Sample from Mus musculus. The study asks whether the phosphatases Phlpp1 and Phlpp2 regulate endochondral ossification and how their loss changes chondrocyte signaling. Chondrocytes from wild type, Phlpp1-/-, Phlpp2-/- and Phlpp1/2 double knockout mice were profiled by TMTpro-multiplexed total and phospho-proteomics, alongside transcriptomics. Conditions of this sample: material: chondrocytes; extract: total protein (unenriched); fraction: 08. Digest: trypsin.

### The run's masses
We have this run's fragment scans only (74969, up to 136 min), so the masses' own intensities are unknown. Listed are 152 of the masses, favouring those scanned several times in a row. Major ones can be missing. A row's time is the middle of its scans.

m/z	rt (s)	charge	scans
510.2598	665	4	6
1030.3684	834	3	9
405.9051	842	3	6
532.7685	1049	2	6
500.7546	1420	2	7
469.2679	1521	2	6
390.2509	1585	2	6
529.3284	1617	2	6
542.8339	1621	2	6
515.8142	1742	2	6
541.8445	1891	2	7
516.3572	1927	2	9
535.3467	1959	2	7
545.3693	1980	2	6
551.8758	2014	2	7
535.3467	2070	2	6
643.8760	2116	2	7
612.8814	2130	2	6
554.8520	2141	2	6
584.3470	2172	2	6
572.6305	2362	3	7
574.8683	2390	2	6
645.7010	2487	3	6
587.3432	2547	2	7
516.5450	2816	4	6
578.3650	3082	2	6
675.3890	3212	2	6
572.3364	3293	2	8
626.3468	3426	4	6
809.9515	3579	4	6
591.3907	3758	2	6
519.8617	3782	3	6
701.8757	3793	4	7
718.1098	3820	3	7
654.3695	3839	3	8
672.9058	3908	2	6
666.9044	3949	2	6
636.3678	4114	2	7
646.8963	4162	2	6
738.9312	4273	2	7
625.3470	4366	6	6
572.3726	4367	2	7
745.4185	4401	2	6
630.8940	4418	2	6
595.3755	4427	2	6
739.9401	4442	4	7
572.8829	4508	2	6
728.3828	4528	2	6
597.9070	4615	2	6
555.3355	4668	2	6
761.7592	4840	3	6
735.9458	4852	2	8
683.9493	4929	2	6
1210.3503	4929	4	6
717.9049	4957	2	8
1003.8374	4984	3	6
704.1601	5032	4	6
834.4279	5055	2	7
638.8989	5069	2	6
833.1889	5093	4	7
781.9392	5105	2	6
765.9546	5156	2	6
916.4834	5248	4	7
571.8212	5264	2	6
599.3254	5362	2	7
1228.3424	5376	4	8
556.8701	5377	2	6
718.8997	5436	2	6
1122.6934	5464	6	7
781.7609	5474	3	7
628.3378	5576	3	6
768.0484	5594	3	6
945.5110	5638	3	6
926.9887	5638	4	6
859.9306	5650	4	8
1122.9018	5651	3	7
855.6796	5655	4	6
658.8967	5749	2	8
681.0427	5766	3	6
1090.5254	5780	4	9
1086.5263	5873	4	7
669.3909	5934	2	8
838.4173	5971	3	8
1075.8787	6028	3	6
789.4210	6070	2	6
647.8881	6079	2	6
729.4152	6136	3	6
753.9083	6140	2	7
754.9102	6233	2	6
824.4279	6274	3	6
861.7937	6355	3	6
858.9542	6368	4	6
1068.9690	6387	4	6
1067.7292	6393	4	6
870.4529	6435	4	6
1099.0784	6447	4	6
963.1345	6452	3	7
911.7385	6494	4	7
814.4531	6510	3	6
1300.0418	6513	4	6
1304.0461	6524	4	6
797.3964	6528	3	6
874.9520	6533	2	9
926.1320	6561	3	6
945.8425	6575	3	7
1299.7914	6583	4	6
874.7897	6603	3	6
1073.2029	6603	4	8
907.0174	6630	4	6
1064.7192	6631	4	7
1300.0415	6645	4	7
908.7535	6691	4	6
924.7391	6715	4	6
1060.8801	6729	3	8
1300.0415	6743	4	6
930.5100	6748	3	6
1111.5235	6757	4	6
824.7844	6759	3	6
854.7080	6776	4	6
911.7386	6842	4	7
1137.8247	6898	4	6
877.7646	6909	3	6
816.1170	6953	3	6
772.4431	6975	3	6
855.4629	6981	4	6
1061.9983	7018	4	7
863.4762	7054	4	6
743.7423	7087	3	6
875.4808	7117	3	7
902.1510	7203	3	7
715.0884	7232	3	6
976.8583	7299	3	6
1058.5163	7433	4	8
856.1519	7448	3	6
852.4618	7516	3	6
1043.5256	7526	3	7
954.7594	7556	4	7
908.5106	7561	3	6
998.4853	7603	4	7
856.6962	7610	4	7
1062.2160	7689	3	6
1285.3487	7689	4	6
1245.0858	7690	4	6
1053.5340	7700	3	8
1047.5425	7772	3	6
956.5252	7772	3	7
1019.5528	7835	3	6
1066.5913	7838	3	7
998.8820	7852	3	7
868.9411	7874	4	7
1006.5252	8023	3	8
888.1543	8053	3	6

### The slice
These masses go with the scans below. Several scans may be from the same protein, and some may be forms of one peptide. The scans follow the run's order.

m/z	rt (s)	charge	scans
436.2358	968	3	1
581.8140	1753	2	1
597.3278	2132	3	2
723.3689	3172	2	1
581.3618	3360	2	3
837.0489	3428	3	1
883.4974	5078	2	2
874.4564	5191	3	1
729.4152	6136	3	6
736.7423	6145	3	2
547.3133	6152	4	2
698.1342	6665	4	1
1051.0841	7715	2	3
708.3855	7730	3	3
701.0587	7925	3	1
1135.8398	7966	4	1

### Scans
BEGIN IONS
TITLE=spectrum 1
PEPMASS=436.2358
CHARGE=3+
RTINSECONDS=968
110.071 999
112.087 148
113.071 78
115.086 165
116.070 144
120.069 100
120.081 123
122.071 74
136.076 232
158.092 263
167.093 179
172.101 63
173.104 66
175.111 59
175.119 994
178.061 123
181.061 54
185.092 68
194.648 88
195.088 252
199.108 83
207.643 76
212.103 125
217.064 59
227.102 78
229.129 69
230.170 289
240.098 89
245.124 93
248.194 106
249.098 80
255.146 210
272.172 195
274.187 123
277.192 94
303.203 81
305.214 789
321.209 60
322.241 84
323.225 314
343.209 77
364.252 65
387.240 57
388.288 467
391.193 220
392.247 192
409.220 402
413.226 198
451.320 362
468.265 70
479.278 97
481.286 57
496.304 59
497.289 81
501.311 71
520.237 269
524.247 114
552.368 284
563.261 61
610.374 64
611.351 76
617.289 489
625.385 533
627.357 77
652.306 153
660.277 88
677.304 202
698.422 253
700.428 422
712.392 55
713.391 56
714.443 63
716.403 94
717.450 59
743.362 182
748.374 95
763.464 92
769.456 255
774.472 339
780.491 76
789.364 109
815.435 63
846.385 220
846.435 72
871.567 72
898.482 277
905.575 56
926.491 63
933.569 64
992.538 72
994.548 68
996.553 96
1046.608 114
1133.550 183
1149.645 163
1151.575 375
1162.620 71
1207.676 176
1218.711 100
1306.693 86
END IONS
Ion assignments: 175.119 y(1) | 409.220 y(3) | 524.247 y(4) | 652.306 y(5) | 789.364 y(6) | 846.385 y(7) | 898.482 b(5) | 158.092 y(1)-NH3 | 245.124 y(2)-NH3 | 501.311 b(2)-NH3 | 1306.693 precursor | 110.071 immonium H | 112.087 immonium R-NH3 | 120.081 immonium F | 305.214 tag ion
Possible peptides: {"(+304.21)-RGHQDFSR": "very high, 99%"}
Protein: Cytoskeleton-associated protein 4 (Ckap4, Q8BMK4)

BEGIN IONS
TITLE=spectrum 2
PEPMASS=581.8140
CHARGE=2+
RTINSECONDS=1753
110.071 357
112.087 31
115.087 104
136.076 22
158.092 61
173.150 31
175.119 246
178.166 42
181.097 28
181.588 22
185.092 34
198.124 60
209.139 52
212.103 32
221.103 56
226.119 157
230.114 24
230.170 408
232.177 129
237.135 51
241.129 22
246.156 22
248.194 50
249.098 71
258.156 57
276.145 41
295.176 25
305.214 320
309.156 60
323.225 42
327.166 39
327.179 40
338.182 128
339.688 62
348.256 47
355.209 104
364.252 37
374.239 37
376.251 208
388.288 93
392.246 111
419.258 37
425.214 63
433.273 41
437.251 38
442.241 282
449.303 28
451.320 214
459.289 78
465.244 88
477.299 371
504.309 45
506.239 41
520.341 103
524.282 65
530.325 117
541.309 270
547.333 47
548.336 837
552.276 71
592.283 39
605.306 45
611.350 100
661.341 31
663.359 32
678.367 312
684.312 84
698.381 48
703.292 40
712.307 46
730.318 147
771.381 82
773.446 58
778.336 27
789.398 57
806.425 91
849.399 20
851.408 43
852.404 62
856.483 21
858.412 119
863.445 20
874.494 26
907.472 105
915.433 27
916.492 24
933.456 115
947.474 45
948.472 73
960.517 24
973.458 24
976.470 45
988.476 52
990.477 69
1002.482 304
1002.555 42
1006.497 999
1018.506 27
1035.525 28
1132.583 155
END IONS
Ion assignments: nothing assigned
Possible peptides: no peptide assigned
Part of the spectrum fits: (+304.21)-ATAPQTQHVSPM(+15.99)R/3 at m/z 581.98, with 175.119 y(1) | 477.299 b(2) | 506.239 y(4) | 548.336 b(3) | 605.306 y(5) | 773.446 b(5) | 874.494 b(6) | 1002.555 b(7)

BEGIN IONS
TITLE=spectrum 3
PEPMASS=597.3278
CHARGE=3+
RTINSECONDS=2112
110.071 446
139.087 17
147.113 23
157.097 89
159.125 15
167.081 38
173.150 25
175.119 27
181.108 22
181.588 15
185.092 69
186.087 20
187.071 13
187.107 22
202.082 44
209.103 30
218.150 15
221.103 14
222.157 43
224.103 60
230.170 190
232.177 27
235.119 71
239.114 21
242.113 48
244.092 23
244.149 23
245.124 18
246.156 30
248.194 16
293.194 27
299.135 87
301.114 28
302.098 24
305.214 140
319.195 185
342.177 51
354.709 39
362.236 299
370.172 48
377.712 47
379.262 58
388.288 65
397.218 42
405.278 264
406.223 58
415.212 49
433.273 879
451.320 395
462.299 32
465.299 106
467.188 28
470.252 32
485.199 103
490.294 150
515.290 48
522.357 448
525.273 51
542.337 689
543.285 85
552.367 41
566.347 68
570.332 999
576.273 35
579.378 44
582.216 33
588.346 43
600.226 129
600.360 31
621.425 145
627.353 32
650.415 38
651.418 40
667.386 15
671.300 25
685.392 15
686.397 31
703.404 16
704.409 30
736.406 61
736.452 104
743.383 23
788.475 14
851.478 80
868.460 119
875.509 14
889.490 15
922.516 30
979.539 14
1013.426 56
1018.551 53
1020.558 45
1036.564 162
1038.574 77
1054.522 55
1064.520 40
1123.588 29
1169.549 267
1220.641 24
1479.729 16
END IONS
Ion assignments: 451.320 y(1) | 522.357 y(2) | 621.425 y(3) | 736.452 y(4) | 851.478 y(5) | 922.516 y(6) | 979.539 y(7) | 1036.564 y(8) | 1123.588 y(9) | 1220.641 y(10) | 362.236 b(1) | 433.273 b(2) | 570.332 b(3) | 667.386 b(4) | 377.712 b(5)++ | 406.223 b(6)++ | 868.460 b(7) | 470.252 b(8)++ | 1054.522 b(9) | 1169.549 b(10) | 1018.551 y(8)-H2O | 736.406 b(5)-H2O | 397.218 b(6)-H2O++ | 576.273 b(10)-H2O++ | 405.278 a(2) | 542.337 a(3) | 157.097 internal PS-CO | 167.081 internal PS-H2O | 181.108 internal AH-CO | 185.092 internal PS | 186.087 internal GGA | 187.071 internal AD | 202.082 internal SGG | 209.103 internal AH | 224.103 internal PSG-H2O | 235.119 internal HP | 242.113 internal PSG | 244.092 internal GAD | 299.135 internal PSGG | 301.114 internal GGAD | 302.098 internal ADD | 370.172 internal PSGGA | 485.199 internal PSGGAD | 110.071 immonium H | 305.214 tag ion
Possible peptides: {"(+304.21)-GAHPSGGADDVAK(+304.21)": "very high, 99%"}
Protein: Cytoskeleton-associated protein 4 (Ckap4, Q8BMK4)

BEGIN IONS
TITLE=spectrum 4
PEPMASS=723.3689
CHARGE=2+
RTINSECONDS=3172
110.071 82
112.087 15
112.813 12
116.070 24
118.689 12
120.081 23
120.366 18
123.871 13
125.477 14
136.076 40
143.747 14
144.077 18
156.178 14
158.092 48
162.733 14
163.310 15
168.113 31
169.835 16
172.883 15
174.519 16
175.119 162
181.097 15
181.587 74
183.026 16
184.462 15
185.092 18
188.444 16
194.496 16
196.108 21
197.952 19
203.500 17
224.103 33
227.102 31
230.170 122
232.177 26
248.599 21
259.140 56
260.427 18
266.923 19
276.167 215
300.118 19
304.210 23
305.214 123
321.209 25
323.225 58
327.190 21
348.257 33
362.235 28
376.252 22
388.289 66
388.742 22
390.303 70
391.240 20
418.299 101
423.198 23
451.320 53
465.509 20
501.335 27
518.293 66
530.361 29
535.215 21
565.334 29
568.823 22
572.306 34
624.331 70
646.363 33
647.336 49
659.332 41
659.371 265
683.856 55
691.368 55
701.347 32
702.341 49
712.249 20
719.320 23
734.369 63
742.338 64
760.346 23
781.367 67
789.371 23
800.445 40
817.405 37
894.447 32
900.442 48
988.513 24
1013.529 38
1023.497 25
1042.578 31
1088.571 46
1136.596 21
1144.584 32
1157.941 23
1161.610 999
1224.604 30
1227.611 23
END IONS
Ion assignments: 175.119 y(1) | 276.167 y(2) | 518.293 y(4) | 647.336 y(5) | 734.369 y(6) | 418.299 b(1) | 565.334 b(2) | 158.092 y(1)-NH3 | 259.140 y(2)-NH3 | 817.405 y(7)-CH4SO | 501.335 b(2)-CH4SO | 390.303 a(1) | 691.368 precursor-CH4SO++ | 112.087 immonium R-NH3 | 305.214 tag ion
Possible peptides: {"(+304.21)-LM(+15.99)M(+15.99)SELETR": "very high, 99%"}
Protein: Adenylate kinase 4, mitochondrial (Ak4, Q9WUR9)

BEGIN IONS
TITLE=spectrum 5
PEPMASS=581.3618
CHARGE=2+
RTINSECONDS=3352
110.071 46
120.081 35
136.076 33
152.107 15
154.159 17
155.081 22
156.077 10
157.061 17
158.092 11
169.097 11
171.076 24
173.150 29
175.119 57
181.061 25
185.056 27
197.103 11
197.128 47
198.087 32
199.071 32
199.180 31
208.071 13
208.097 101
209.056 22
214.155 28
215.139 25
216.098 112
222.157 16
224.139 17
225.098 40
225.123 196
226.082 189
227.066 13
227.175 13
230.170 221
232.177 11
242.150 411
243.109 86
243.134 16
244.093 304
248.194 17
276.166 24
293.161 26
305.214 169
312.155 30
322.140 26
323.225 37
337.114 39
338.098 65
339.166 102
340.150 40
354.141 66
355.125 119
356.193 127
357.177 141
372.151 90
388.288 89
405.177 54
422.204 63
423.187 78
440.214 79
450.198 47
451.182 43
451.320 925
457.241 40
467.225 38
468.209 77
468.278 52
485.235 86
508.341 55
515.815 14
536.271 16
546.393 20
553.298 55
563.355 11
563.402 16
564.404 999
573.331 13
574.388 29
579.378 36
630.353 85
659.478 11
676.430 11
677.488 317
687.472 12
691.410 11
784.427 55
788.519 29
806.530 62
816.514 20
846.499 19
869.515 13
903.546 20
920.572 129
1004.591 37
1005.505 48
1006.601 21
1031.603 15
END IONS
Ion assignments: 451.320 y(1) | 564.404 y(2) | 677.488 y(3) | 806.530 y(4) | 920.572 y(5) | 242.150 b(2) | 356.193 b(3) | 485.235 b(4) | 546.393 y(2)-H2O | 659.478 y(3)-H2O | 788.519 y(4)-H2O | 903.546 y(5)-NH3 | 1031.603 y(6)-NH3 | 515.815 y(6)-H2O++ | 224.139 b(2)-H2O | 225.123 b(2)-NH3 | 339.166 b(3)-NH3 | 467.225 b(4)-H2O | 468.209 b(4)-NH3 | 214.155 a(2) | 457.241 a(4) | 199.180 internal IL-CO | 215.139 internal EI-CO | 216.098 internal NE-CO | 226.082 internal NE-H2O | 227.175 internal IL | 243.109 internal QN | 243.134 internal EI | 244.093 internal NE | 354.141 internal QNE-H2O | 357.177 internal NEI | 372.151 internal QNE | 305.214 tag ion
Possible peptides: {"LQNEILK(+304.21)": "very high, 99%"}
Protein: Cytoskeleton-associated protein 4 (Ckap4, Q8BMK4)

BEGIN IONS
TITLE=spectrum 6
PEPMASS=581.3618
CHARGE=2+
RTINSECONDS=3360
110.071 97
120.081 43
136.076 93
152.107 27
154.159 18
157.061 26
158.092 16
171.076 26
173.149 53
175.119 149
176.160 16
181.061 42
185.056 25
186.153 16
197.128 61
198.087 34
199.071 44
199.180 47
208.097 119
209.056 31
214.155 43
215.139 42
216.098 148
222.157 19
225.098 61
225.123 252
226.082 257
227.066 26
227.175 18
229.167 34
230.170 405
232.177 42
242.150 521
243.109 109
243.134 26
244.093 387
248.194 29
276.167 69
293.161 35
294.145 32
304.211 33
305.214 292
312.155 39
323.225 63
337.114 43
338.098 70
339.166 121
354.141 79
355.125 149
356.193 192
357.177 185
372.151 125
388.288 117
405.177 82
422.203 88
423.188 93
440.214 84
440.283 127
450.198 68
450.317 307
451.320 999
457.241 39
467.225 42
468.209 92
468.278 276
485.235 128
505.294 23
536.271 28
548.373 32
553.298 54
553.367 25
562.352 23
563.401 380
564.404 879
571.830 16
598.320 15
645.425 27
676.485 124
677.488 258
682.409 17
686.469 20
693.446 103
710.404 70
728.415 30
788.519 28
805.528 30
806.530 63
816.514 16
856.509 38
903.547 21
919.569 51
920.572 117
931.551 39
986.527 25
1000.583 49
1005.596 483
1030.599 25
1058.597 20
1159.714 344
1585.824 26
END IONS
The same precursor as scan 5 and at about the same time. The peaks in common include that scan's b(2), b(3), b(4), y(1), y(2), y(3), y(4) and y(5).
Ion assignments: 451.320 y(1) | 564.404 y(2) | 677.488 y(3) | 806.530 y(4) | 920.572 y(5) | 242.150 b(2) | 356.193 b(3) | 485.235 b(4) | 598.320 b(5) | 788.519 y(4)-H2O | 903.547 y(5)-NH3 | 225.123 b(2)-NH3 | 339.166 b(3)-NH3 | 467.225 b(4)-H2O | 468.209 b(4)-NH3 | 214.155 a(2) | 457.241 a(4) | 354.141 internal QNE-H2O | 357.177 internal NEI | 372.151 internal QNE | 305.214 tag ion
Possible peptides: {"LQNEILK(+304.21)": "very high, 98%"}
Protein: Cytoskeleton-associated protein 4 (Ckap4, Q8BMK4)

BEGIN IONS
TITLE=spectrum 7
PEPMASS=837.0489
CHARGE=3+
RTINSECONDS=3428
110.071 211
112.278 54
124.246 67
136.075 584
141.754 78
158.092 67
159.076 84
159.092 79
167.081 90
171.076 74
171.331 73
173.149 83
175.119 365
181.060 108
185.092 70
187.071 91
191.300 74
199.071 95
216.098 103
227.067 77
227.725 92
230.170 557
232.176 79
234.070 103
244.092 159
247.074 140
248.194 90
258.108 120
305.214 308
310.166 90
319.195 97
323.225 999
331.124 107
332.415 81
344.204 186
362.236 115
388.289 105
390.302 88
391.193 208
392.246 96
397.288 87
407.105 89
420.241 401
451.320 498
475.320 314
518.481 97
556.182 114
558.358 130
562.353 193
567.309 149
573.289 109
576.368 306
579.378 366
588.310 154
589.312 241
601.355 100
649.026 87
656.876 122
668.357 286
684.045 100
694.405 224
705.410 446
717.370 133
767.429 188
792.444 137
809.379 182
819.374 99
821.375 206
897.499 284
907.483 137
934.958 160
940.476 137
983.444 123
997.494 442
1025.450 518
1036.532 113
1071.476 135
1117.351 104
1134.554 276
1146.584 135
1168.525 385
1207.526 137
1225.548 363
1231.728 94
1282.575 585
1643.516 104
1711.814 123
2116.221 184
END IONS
Ion assignments: 175.119 y(1) | 391.193 y(3) | 362.236 b(1) | 475.320 b(2) | 576.368 b(3) | 705.410 b(4) | 792.444 b(5) | 158.092 y(1)-NH3 | 809.379 y(7)-CH4SO | 1025.450 y(9)-CH4SO | 558.358 b(3)-H2O | 305.214 tag ion
Possible peptides: {"(+304.21)-GLTESQDADQASESM(+15.99)FTSER": "high, 90%"}
Protein: 18S rRNA (guanine-N(7))-methyltransferase (Bud23, Q9CY21)

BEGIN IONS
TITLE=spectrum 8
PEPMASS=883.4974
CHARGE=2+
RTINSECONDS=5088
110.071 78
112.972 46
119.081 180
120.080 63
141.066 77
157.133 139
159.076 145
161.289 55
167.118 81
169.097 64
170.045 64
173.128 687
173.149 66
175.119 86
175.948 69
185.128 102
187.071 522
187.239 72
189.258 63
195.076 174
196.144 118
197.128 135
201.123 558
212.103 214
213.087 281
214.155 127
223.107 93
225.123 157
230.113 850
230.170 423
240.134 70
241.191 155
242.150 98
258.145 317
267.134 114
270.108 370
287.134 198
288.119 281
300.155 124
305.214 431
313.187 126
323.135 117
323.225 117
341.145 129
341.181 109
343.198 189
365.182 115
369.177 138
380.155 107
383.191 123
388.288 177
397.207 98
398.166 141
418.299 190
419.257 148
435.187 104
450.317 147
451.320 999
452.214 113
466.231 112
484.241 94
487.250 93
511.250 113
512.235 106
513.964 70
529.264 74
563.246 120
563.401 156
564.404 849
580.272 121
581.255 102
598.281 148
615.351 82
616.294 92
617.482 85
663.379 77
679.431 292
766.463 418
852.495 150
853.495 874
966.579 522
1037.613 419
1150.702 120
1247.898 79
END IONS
Ion assignments: 451.320 y(1) | 564.404 y(2) | 679.431 y(3) | 766.463 y(4) | 853.495 y(5) | 966.579 y(6) | 1037.613 y(7) | 1150.702 y(8) | 201.123 b(2) | 258.145 b(3) | 616.294 b(6) | 240.134 b(3)-H2O | 369.177 b(4)-H2O | 598.281 b(6)-H2O | 173.128 a(2) | 270.108 internal GET-H2O | 288.119 internal GET | 300.155 internal LGE | 313.187 internal QLA | 343.198 internal TQL | 305.214 tag ion
Possible peptides: {"SLGETQLALSSDLK(+304.21)": "very high, 99%"}
Protein: Cytoskeleton-associated protein 4 (Ckap4, Q8BMK4)

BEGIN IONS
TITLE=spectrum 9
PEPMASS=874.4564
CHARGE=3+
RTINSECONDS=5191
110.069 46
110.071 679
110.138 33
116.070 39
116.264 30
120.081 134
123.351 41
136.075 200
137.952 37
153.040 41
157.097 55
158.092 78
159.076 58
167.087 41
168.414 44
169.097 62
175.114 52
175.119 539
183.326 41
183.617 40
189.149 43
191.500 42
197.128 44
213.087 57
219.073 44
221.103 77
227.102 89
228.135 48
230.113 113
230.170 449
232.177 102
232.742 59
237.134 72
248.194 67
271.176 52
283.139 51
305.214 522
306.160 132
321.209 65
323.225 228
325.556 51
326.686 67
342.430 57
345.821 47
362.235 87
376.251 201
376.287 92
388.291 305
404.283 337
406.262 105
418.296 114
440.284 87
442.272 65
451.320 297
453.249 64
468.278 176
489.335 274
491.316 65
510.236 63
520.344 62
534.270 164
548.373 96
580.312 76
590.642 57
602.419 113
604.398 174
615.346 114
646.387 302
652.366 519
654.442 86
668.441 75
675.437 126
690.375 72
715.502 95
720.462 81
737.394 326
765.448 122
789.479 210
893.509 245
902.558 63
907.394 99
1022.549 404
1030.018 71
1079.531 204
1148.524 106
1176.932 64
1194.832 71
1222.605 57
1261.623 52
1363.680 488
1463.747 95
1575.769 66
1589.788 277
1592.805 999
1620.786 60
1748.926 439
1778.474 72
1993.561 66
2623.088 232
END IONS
Ion assignments: 175.119 y(1) | 646.387 y(6) | 1079.531 y(11) | 1363.680 y(14) | 418.296 b(1) | 489.335 b(2) | 652.366 b(3) | 765.448 b(4) | 893.509 b(5) | 1022.549 b(6) | 580.312 b(7)++ | 158.092 y(1)-NH3 | 110.071 immonium H | 305.214 tag ion
Possible peptides: {"(+304.21)-LAM(+31.99)LQEHVGNLGSSSDLASTVR": "high, 90%"}
Protein: Cytoskeleton-associated protein 4 (Ckap4, Q8BMK4)

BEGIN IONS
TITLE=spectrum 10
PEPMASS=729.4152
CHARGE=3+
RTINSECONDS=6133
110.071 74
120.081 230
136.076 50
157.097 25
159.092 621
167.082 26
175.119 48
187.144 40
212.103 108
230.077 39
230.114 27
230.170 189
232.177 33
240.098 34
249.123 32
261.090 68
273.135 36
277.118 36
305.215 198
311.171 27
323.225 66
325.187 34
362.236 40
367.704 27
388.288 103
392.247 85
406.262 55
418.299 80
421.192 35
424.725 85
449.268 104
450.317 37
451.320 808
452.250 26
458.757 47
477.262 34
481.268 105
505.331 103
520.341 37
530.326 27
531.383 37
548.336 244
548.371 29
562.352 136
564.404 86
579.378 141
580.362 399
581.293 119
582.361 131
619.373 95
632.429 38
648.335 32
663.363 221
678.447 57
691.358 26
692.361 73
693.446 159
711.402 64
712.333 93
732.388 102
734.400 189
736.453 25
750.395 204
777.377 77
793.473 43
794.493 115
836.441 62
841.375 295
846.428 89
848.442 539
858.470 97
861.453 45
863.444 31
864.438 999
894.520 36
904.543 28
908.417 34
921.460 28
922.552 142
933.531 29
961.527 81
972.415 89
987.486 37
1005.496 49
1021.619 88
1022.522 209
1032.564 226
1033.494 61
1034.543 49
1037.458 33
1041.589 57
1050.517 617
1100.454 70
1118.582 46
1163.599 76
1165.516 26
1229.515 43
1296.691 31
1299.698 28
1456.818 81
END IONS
Ion assignments: 451.320 y(1) | 579.378 y(2) | 678.447 y(3) | 793.473 y(4) | 894.520 y(5) | 1041.589 y(6) | 392.247 b(1) | 505.331 b(2) | 619.373 b(3) | 734.400 b(4) | 848.442 b(5) | 961.527 b(6) | 1032.564 b(7) | 562.352 y(2)-NH3 | 933.531 a(6) | 120.081 immonium F | 305.215 tag ion
Possible peptides: {"(+304.21)-SINDNIAIFTDVQK(+304.21)": "very high, 99%"}
Protein: Cytoskeleton-associated protein 4 (Ckap4, Q8BMK4)
Looks chimeric with: (+304.21)-M(+15.99)EMEMEQVFEMK(+304.21)/3 at m/z 729.35, with 581.293 b(2) | 582.361 y(2) | 711.402 y(3) | 712.333 b(3) | 841.375 b(4) | 858.470 y(4) | 972.415 b(5) | 1229.515 b(7)

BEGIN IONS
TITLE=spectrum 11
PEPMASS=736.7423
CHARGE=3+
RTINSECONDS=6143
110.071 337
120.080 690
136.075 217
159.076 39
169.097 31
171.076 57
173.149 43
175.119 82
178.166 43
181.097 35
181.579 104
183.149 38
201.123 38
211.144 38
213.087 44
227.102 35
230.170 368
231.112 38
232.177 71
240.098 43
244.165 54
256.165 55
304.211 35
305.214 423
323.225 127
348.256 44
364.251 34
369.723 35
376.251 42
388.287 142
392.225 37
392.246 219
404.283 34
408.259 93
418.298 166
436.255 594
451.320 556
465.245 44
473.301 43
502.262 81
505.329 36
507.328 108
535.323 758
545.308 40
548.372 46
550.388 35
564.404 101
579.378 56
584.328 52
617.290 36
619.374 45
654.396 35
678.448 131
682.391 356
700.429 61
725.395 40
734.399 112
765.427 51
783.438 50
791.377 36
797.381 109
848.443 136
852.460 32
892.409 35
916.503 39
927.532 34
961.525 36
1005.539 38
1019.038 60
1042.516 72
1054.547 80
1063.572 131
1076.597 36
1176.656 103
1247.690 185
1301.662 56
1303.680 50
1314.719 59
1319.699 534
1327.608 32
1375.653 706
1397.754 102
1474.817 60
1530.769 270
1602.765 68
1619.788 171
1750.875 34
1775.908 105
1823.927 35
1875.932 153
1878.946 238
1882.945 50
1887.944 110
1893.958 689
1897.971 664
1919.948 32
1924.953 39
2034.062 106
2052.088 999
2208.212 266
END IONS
Compared with scan 10, this peptide measures about 21.98 Da heavier. Shared peaks include scan 10's b(2), b(3), b(4), b(5), b(6), y(1), y(2) and y(3). Shifted by that mass: that scan's y(5) to 916.503, y(6) to 1063.572.
Ion assignments: 451.320 y(1) | 579.378 y(2) | 678.448 y(3) | 916.503 y(5) | 1063.572 y(6) | 1176.656 y(7) | 1247.690 y(8) | 1474.817 y(10) | 392.246 b(1) | 505.329 b(2) | 619.374 b(3) | 734.399 b(4) | 848.443 b(5) | 961.525 b(6) | 1530.769 b(11) | 364.251 a(1) | 2208.212 precursor | 120.080 immonium F | 305.214 tag ion
Possible peptides: {"(+304.21)-SINDNIAIFTDVQK(+304.21) with a sodium ion in place of a proton (+21.982 Da) (unlocalised)": "high, 90%"}
Protein: Cytoskeleton-associated protein 4 (Ckap4, Q8BMK4)

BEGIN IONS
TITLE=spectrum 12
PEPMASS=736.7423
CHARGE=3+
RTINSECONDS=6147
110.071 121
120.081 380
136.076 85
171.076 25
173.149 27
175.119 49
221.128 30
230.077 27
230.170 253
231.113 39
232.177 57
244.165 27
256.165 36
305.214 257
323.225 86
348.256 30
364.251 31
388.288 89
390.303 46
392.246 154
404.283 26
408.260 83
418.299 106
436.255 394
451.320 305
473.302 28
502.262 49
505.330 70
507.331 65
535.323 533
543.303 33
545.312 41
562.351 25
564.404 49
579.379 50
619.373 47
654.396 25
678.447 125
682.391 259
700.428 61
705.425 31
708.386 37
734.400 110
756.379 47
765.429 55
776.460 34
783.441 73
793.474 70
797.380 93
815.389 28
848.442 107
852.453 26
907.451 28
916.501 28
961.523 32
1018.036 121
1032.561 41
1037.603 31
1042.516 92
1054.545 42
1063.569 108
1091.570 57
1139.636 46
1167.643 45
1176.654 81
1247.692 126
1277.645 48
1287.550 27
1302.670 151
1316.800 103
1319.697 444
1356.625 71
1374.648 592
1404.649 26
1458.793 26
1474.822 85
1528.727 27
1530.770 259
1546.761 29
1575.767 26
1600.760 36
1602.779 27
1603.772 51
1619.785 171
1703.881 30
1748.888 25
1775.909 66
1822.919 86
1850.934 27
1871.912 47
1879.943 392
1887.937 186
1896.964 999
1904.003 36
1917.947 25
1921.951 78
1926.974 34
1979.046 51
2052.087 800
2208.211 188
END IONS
Same precursor as scan 11 and at about the same time. The peaks in common include that scan's y(1), y(2), y(3), y(5), y(6), y(7), y(8) and y(10).
Ion assignments: 451.320 y(1) | 579.379 y(2) | 678.447 y(3) | 916.501 y(5) | 1063.569 y(6) | 1176.654 y(7) | 1247.692 y(8) | 1474.822 y(10) | 1703.881 y(12) | 852.453 y(12)++ | 392.246 b(1) | 505.330 b(2) | 619.373 b(3) | 734.400 b(4) | 848.442 b(5) | 961.523 b(6) | 1032.561 b(7) | 1530.770 b(11) | 562.351 y(2)-NH3 | 364.251 a(1) | 2208.211 precursor | 120.081 immonium F | 305.214 tag ion
Possible peptides: {"(+304.21)-SINDNIAIFTDVQK(+304.21) with a sodium ion in place of a proton (+21.982 Da) (unlocalised)": "high, 90%"}
Protein: Cytoskeleton-associated protein 4 (Ckap4, Q8BMK4)

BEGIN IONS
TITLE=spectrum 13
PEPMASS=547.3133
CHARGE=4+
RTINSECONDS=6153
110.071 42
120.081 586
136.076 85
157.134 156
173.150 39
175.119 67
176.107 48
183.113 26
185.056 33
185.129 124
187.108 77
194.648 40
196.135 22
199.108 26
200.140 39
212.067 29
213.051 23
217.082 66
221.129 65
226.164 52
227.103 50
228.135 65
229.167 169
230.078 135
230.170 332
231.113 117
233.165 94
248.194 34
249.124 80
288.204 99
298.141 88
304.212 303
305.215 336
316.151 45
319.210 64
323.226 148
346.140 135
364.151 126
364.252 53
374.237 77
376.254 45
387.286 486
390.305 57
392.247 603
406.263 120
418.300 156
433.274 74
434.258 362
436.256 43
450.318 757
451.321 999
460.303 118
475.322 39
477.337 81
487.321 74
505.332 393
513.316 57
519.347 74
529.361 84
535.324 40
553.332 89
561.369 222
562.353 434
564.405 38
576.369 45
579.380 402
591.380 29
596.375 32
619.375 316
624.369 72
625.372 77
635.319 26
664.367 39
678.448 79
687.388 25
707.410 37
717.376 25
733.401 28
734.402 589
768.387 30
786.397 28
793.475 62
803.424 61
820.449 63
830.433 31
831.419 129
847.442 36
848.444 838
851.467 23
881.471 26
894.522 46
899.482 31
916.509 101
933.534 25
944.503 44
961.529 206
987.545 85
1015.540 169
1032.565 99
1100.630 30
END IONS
The same neutral mass as scan 10, at another charge and at about the same time. The peaks in common include that scan's b(5), b(6), b(7), y(1), y(2), y(3), y(4) and y(5).
Ion assignments: 451.321 y(1) | 226.164 y(1)++ | 579.380 y(2) | 678.448 y(3) | 793.475 y(4) | 894.522 y(5) | 392.247 b(1) | 505.332 b(2) | 619.375 b(3) | 734.402 b(4) | 848.444 b(5) | 961.529 b(6) | 1032.565 b(7) | 561.369 y(2)-H2O | 562.353 y(2)-NH3 | 487.321 b(2)-H2O | 717.376 b(4)-NH3 | 830.433 b(5)-H2O | 831.419 b(5)-NH3 | 944.503 b(6)-NH3 | 1015.540 b(7)-NH3 | 364.252 a(1) | 477.337 a(2) | 591.380 a(3) | 820.449 a(5) | 933.534 a(6) | 157.134 internal IA-CO | 185.129 internal IA | 200.140 internal IN-CO | 217.082 internal TD | 221.129 internal FT-CO | 228.135 internal IN | 230.078 internal ND | 231.113 internal FT-H2O | 249.124 internal FT | 298.141 internal TDV-H2O | 316.151 internal TDV | 346.140 internal FTD-H2O | 364.151 internal FTD | 120.081 immonium F | 305.215 tag ion
Possible peptides: {"(+304.21)-SINDNIAIFTDVQK(+304.21)": "very high, 99%"}
Protein: Cytoskeleton-associated protein 4 (Ckap4, Q8BMK4)

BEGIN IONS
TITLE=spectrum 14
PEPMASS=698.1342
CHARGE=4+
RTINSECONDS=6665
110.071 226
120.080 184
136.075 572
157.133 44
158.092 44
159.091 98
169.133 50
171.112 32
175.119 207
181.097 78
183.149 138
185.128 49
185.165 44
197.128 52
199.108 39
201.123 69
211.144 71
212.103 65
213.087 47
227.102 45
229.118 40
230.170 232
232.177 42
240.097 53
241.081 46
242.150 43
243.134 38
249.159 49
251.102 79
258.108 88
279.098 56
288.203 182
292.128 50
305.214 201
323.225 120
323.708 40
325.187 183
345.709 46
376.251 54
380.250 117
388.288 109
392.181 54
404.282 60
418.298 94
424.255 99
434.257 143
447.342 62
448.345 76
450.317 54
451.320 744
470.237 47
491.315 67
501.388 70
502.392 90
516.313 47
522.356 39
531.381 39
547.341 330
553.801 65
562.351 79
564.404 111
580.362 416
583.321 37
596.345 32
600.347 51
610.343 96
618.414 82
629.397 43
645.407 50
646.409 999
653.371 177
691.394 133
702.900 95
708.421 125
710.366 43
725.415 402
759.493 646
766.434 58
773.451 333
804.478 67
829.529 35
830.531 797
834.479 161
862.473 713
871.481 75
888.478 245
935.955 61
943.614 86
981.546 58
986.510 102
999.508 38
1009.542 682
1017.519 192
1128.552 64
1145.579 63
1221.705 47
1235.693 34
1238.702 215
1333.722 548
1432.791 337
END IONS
Ion assignments: 175.119 y(1) | 288.203 y(2) | 516.313 y(4) | 629.397 y(5) | 773.451 y(7) | 888.478 y(8) | 1017.519 y(9) | 1145.579 y(10) | 491.315 b(2) | 725.415 b(4) | 862.473 b(5) | 1009.542 b(6) | 553.801 b(7)++ | 610.343 b(8)++ | 1333.722 b(9) | 1432.791 b(10) | 766.434 b(11)++ | 158.092 y(1)-NH3 | 999.508 y(9)-H2O | 1128.552 y(10)-NH3 | 834.479 a(5) | 981.546 a(6) | 325.187 internal PIN | 424.255 internal PINV | 110.071 immonium H | 120.080 immonium F | 136.075 immonium Y | 305.214 tag ion
Possible peptides: {"(+304.21)-SVYAHFPINVVIQEN(+0.98)GSLVEIR": "very high, 98%"}
Protein: Large ribosomal subunit protein uL6 (Rpl9, P51410)

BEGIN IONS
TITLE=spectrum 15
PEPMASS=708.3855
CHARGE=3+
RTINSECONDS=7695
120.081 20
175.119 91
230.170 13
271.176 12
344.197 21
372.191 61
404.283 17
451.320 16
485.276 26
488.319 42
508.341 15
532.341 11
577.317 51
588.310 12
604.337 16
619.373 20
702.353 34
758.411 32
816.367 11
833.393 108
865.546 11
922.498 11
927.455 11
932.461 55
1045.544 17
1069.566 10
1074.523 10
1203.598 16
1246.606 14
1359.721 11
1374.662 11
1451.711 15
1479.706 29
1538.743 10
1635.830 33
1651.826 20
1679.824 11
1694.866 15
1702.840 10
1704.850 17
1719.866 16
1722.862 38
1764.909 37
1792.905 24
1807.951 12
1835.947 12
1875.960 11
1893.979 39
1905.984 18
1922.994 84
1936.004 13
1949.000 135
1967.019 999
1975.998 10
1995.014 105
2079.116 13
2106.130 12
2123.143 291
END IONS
Ion assignments: nothing assigned
Possible peptides: none found

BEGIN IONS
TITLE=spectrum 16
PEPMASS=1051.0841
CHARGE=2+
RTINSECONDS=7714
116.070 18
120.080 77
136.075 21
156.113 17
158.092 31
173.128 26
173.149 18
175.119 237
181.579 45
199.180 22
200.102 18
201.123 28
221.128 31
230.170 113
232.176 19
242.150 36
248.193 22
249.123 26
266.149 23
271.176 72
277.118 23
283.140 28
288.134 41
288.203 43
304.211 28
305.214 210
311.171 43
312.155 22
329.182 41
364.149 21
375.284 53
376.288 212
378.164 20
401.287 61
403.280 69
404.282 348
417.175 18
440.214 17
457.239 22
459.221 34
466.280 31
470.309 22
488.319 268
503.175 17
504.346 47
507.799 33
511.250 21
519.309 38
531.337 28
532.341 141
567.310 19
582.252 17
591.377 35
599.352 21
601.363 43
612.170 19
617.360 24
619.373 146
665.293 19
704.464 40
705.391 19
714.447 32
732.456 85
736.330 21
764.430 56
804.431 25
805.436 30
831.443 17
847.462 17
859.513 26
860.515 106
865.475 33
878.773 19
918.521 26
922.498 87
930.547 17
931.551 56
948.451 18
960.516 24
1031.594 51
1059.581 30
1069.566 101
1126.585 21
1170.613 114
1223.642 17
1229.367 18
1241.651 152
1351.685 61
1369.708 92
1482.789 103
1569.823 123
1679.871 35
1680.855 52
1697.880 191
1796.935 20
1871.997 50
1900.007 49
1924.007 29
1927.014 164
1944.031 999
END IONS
Ion assignments: 175.119 y(1) | 288.203 y(2) | 401.287 y(3) | 488.319 y(4) | 617.360 y(5) | 764.430 y(6) | 865.475 y(7) | 922.498 y(8) | 1069.566 y(9) | 1170.613 y(10) | 1241.651 y(11) | 1369.708 y(12) | 1482.789 y(13) | 1569.823 y(14) | 1697.880 y(15) | 404.282 b(1) | 532.341 b(2) | 619.373 b(3) | 732.456 b(4) | 860.515 b(5) | 931.551 b(6) | 158.092 y(1)-NH3 | 271.176 y(2)-NH3 | 470.309 y(4)-H2O | 599.352 y(5)-H2O | 847.462 y(7)-H2O | 1223.642 y(11)-H2O | 1679.871 y(15)-H2O | 1680.855 y(15)-NH3 | 601.363 b(3)-H2O | 714.447 b(4)-H2O | 1796.935 b(14)-NH3 | 376.288 a(1) | 504.346 a(2) | 591.377 a(3) | 704.464 a(4) | 173.128 internal SL-CO | 200.102 internal QA | 201.123 internal SL | 221.128 internal TF-CO | 242.150 internal LQ | 249.123 internal TF | 277.118 internal FE | 311.171 internal QSL-H2O | 329.182 internal QSL | 364.149 internal FES | 378.164 internal TFE | 457.239 internal QSLQ | 120.080 immonium F | 305.214 tag ion
Possible peptides: {"(+304.21)-VQSLQATFGTFESLLR": "very high, 99%"}
Protein: Cytoskeleton-associated protein 4 (Ckap4, Q8BMK4)

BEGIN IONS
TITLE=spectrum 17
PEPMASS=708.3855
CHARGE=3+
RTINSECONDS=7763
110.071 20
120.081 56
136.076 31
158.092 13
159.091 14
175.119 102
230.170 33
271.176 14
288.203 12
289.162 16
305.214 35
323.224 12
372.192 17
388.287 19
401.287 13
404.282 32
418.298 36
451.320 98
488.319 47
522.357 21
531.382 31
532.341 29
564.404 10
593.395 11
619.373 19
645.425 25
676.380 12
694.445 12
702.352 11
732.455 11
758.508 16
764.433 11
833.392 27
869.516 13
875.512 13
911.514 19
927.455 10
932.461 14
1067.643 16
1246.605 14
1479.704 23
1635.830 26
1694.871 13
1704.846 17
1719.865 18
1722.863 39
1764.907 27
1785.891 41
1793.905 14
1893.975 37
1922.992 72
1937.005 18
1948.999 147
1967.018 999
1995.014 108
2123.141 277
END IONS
Compared with scan 16, this peptide measures about 21.98 Da heavier. The peaks in common include that scan's b(1), b(2), b(3), b(4), y(1), y(2), y(3) and y(4). Shifted by that mass: scan 16's y(15) to 1719.865.
Ion assignments: 175.119 y(1) | 288.203 y(2) | 401.287 y(3) | 488.319 y(4) | 1719.865 y(15) | 404.282 b(1) | 532.341 b(2) | 619.373 b(3) | 732.455 b(4) | 1635.830 b(12) | 1722.863 b(13) | 158.092 y(1)-NH3 | 271.176 y(2)-NH3 | 927.455 y(8)-NH3 | 1246.605 y(11)-NH3 | 1704.846 b(13)-H2O | 1694.871 a(13) | 2123.141 precursor | 120.081 immonium F | 305.214 tag ion
Possible peptides: {"(+304.21)-VQSLQATFGTFESLLR + a sodium ion in place of a proton (+21.982 Da) (site open)": "high, 90%"}
Protein: Cytoskeleton-associated protein 4 (Ckap4, Q8BMK4)

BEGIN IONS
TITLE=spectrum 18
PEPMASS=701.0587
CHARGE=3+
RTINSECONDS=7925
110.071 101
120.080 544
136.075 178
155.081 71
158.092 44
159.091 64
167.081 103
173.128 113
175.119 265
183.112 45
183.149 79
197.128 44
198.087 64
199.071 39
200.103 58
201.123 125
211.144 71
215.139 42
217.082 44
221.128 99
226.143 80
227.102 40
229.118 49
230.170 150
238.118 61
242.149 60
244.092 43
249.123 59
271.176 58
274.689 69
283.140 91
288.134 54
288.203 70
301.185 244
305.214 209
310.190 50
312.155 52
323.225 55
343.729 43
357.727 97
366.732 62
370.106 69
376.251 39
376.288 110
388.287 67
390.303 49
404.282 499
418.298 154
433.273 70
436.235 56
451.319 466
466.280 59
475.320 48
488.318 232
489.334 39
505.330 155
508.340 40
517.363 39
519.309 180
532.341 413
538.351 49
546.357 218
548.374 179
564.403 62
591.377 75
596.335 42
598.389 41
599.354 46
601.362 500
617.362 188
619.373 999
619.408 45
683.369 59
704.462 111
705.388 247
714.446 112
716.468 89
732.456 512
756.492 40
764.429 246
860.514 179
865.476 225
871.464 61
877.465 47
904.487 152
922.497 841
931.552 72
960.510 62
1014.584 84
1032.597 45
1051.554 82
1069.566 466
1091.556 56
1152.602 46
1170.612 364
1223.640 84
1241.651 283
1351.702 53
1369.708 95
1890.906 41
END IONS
Same neutral mass as scan 16, at another charge, but 4 min later. Recurring here: scan 16's y(5), y(6), y(7), y(8), y(9), y(10), y(11) and y(12).
Ion assignments: 175.119 y(1) | 288.203 y(2) | 488.318 y(4) | 617.362 y(5) | 764.429 y(6) | 865.476 y(7) | 922.497 y(8) | 1069.566 y(9) | 1170.612 y(10) | 1241.651 y(11) | 1369.708 y(12) | 404.282 b(1) | 532.341 b(2) | 619.373 b(3) | 732.456 b(4) | 860.514 b(5) | 931.552 b(6) | 1032.597 b(7) | 158.092 y(1)-NH3 | 271.176 y(2)-NH3 | 599.354 y(5)-H2O | 904.487 y(8)-H2O | 1051.554 y(9)-H2O | 1152.602 y(10)-H2O | 1223.640 y(11)-H2O | 1351.702 y(12)-H2O | 601.362 b(3)-H2O | 714.446 b(4)-H2O | 1014.584 b(7)-H2O | 376.288 a(1) | 591.377 a(3) | 704.462 a(4) | 173.128 internal SL-CO | 183.112 internal SL-H2O | 199.071 internal ES-H2O | 200.103 internal QA | 201.123 internal SL | 217.082 internal ES | 221.128 internal TF-CO | 242.149 internal LQ | 249.123 internal TF | 120.080 immonium F | 305.214 tag ion
Possible peptides: {"(+304.21)-VQSLQATFGTFESLLR": "very high, 99%"}
Protein: Cytoskeleton-associated protein 4 (Ckap4, Q8BMK4)

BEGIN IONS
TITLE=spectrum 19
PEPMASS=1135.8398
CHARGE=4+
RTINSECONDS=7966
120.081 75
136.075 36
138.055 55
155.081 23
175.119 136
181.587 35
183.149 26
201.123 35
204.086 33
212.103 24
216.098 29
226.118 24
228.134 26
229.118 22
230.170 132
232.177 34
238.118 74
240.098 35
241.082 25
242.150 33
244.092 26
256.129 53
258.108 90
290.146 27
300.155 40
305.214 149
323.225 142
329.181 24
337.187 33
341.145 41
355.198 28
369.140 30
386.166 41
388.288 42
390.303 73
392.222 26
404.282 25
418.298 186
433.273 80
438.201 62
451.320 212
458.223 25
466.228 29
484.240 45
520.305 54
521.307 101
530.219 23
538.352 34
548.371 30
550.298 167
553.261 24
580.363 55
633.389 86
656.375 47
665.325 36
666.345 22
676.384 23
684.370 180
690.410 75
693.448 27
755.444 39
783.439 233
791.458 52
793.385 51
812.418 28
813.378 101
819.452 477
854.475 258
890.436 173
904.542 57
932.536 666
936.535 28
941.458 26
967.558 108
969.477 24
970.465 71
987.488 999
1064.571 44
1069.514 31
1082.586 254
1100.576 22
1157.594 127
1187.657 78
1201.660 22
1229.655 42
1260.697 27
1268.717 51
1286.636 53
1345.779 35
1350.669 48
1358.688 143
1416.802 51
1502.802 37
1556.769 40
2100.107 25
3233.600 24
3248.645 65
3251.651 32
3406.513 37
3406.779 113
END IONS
Ion assignments: 175.119 y(1) | 290.146 y(2) | 550.298 y(4) | 665.325 y(5) | 793.385 y(6) | 890.436 y(7) | 987.488 y(8) | 1100.576 y(9) | 1157.594 y(10) | 1286.636 y(11) | 1556.769 y(14) | 433.273 b(1) | 520.305 b(2) | 633.389 b(3) | 690.410 b(4) | 819.452 b(5) | 932.536 b(6) | 1187.657 b(9) | 1502.802 b(12) | 2100.107 b(17) | 969.477 y(8)-H2O | 970.465 y(8)-NH3 | 1268.717 b(10)-H2O | 791.458 a(5) | 904.542 a(6) | 155.081 internal PG | 201.123 internal SL | 216.098 internal SQ | 226.118 internal PQ | 228.134 internal QV | 229.118 internal VE | 238.118 internal PGT-H2O | 240.098 internal QE-H2O | 242.150 internal LQ | 244.092 internal QD | 256.129 internal PGT | 258.108 internal QE | 300.155 internal LGE | 329.181 internal SLQ | 341.145 internal PQD | 355.198 internal PGTV | 386.166 internal QEQ | 438.201 internal PPQD | 458.223 internal ESLQ | 484.240 internal PGTVE | 120.081 immonium F | 305.214 tag ion
Possible peptides: {"(+304.21)-QSLGELPGTVESLQEQVLSLLSQDQAQAEGLPPQDFLDR": "very high, 99%"}
Protein: Cytoskeleton-associated protein 4 (Ckap4, Q8BMK4)

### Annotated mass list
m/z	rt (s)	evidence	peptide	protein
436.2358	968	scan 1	(+304.21)-RGHQDFSR	Ckap4
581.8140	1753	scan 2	unassigned	-
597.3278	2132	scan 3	(+304.21)-GAHPSGGADDVAK(+304.21)	Ckap4
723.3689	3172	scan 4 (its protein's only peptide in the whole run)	(+304.21)-LM(+15.99)M(+15.99)SELETR	Ak4 (rests on one peptide)
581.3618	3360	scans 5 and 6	LQNEILK(+304.21)	Ckap4
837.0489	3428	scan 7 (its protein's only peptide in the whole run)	(+304.21)-GLTESQDADQASESM(+15.99)FTSER	Bud23 (rests on one peptide)
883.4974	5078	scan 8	SLGETQLALSSDLK(+304.21)	Ckap4
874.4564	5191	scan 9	(+304.21)-LAM(+31.99)LQEHVGNLGSSSDLASTVR	Ckap4
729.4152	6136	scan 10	(+304.21)-SINDNIAIFTDVQK(+304.21)	Ckap4
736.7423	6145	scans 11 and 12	(+304.21)-SINDNIAIFTDVQK(+304.21) and a sodium ion in place of a proton (+21.982 Da), position not fixed by the fragments	Ckap4
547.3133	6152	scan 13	(+304.21)-SINDNIAIFTDVQK(+304.21)	Ckap4
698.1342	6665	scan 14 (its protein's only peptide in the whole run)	(+304.21)-SVYAHFPINVVIQEN(+0.98)GSLVEIR	Rpl9 (rests on one peptide)
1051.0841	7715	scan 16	(+304.21)-VQSLQATFGTFESLLR	Ckap4
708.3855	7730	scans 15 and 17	(+304.21)-VQSLQATFGTFESLLR plus a sodium ion in place of a proton (+21.982 Da), site not determined	Ckap4
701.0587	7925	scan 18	(+304.21)-VQSLQATFGTFESLLR	Ckap4
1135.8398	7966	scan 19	(+304.21)-QSLGELPGTVESLQEQVLSLLSQDQAQAEGLPPQDFLDR	Ckap4

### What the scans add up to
- Scans 1, 3, 5, 6, 8, 9, 10, 11, 12, 13, 16, 17, 18 and 19: 8 peptides of Cytoskeleton-associated protein 4 (Ckap4, Q8BMK4). These scans cover residues 22-34, 118-125, 141-156, 186-192, 226-239, 428-463 and 467-505 of its 575 residues.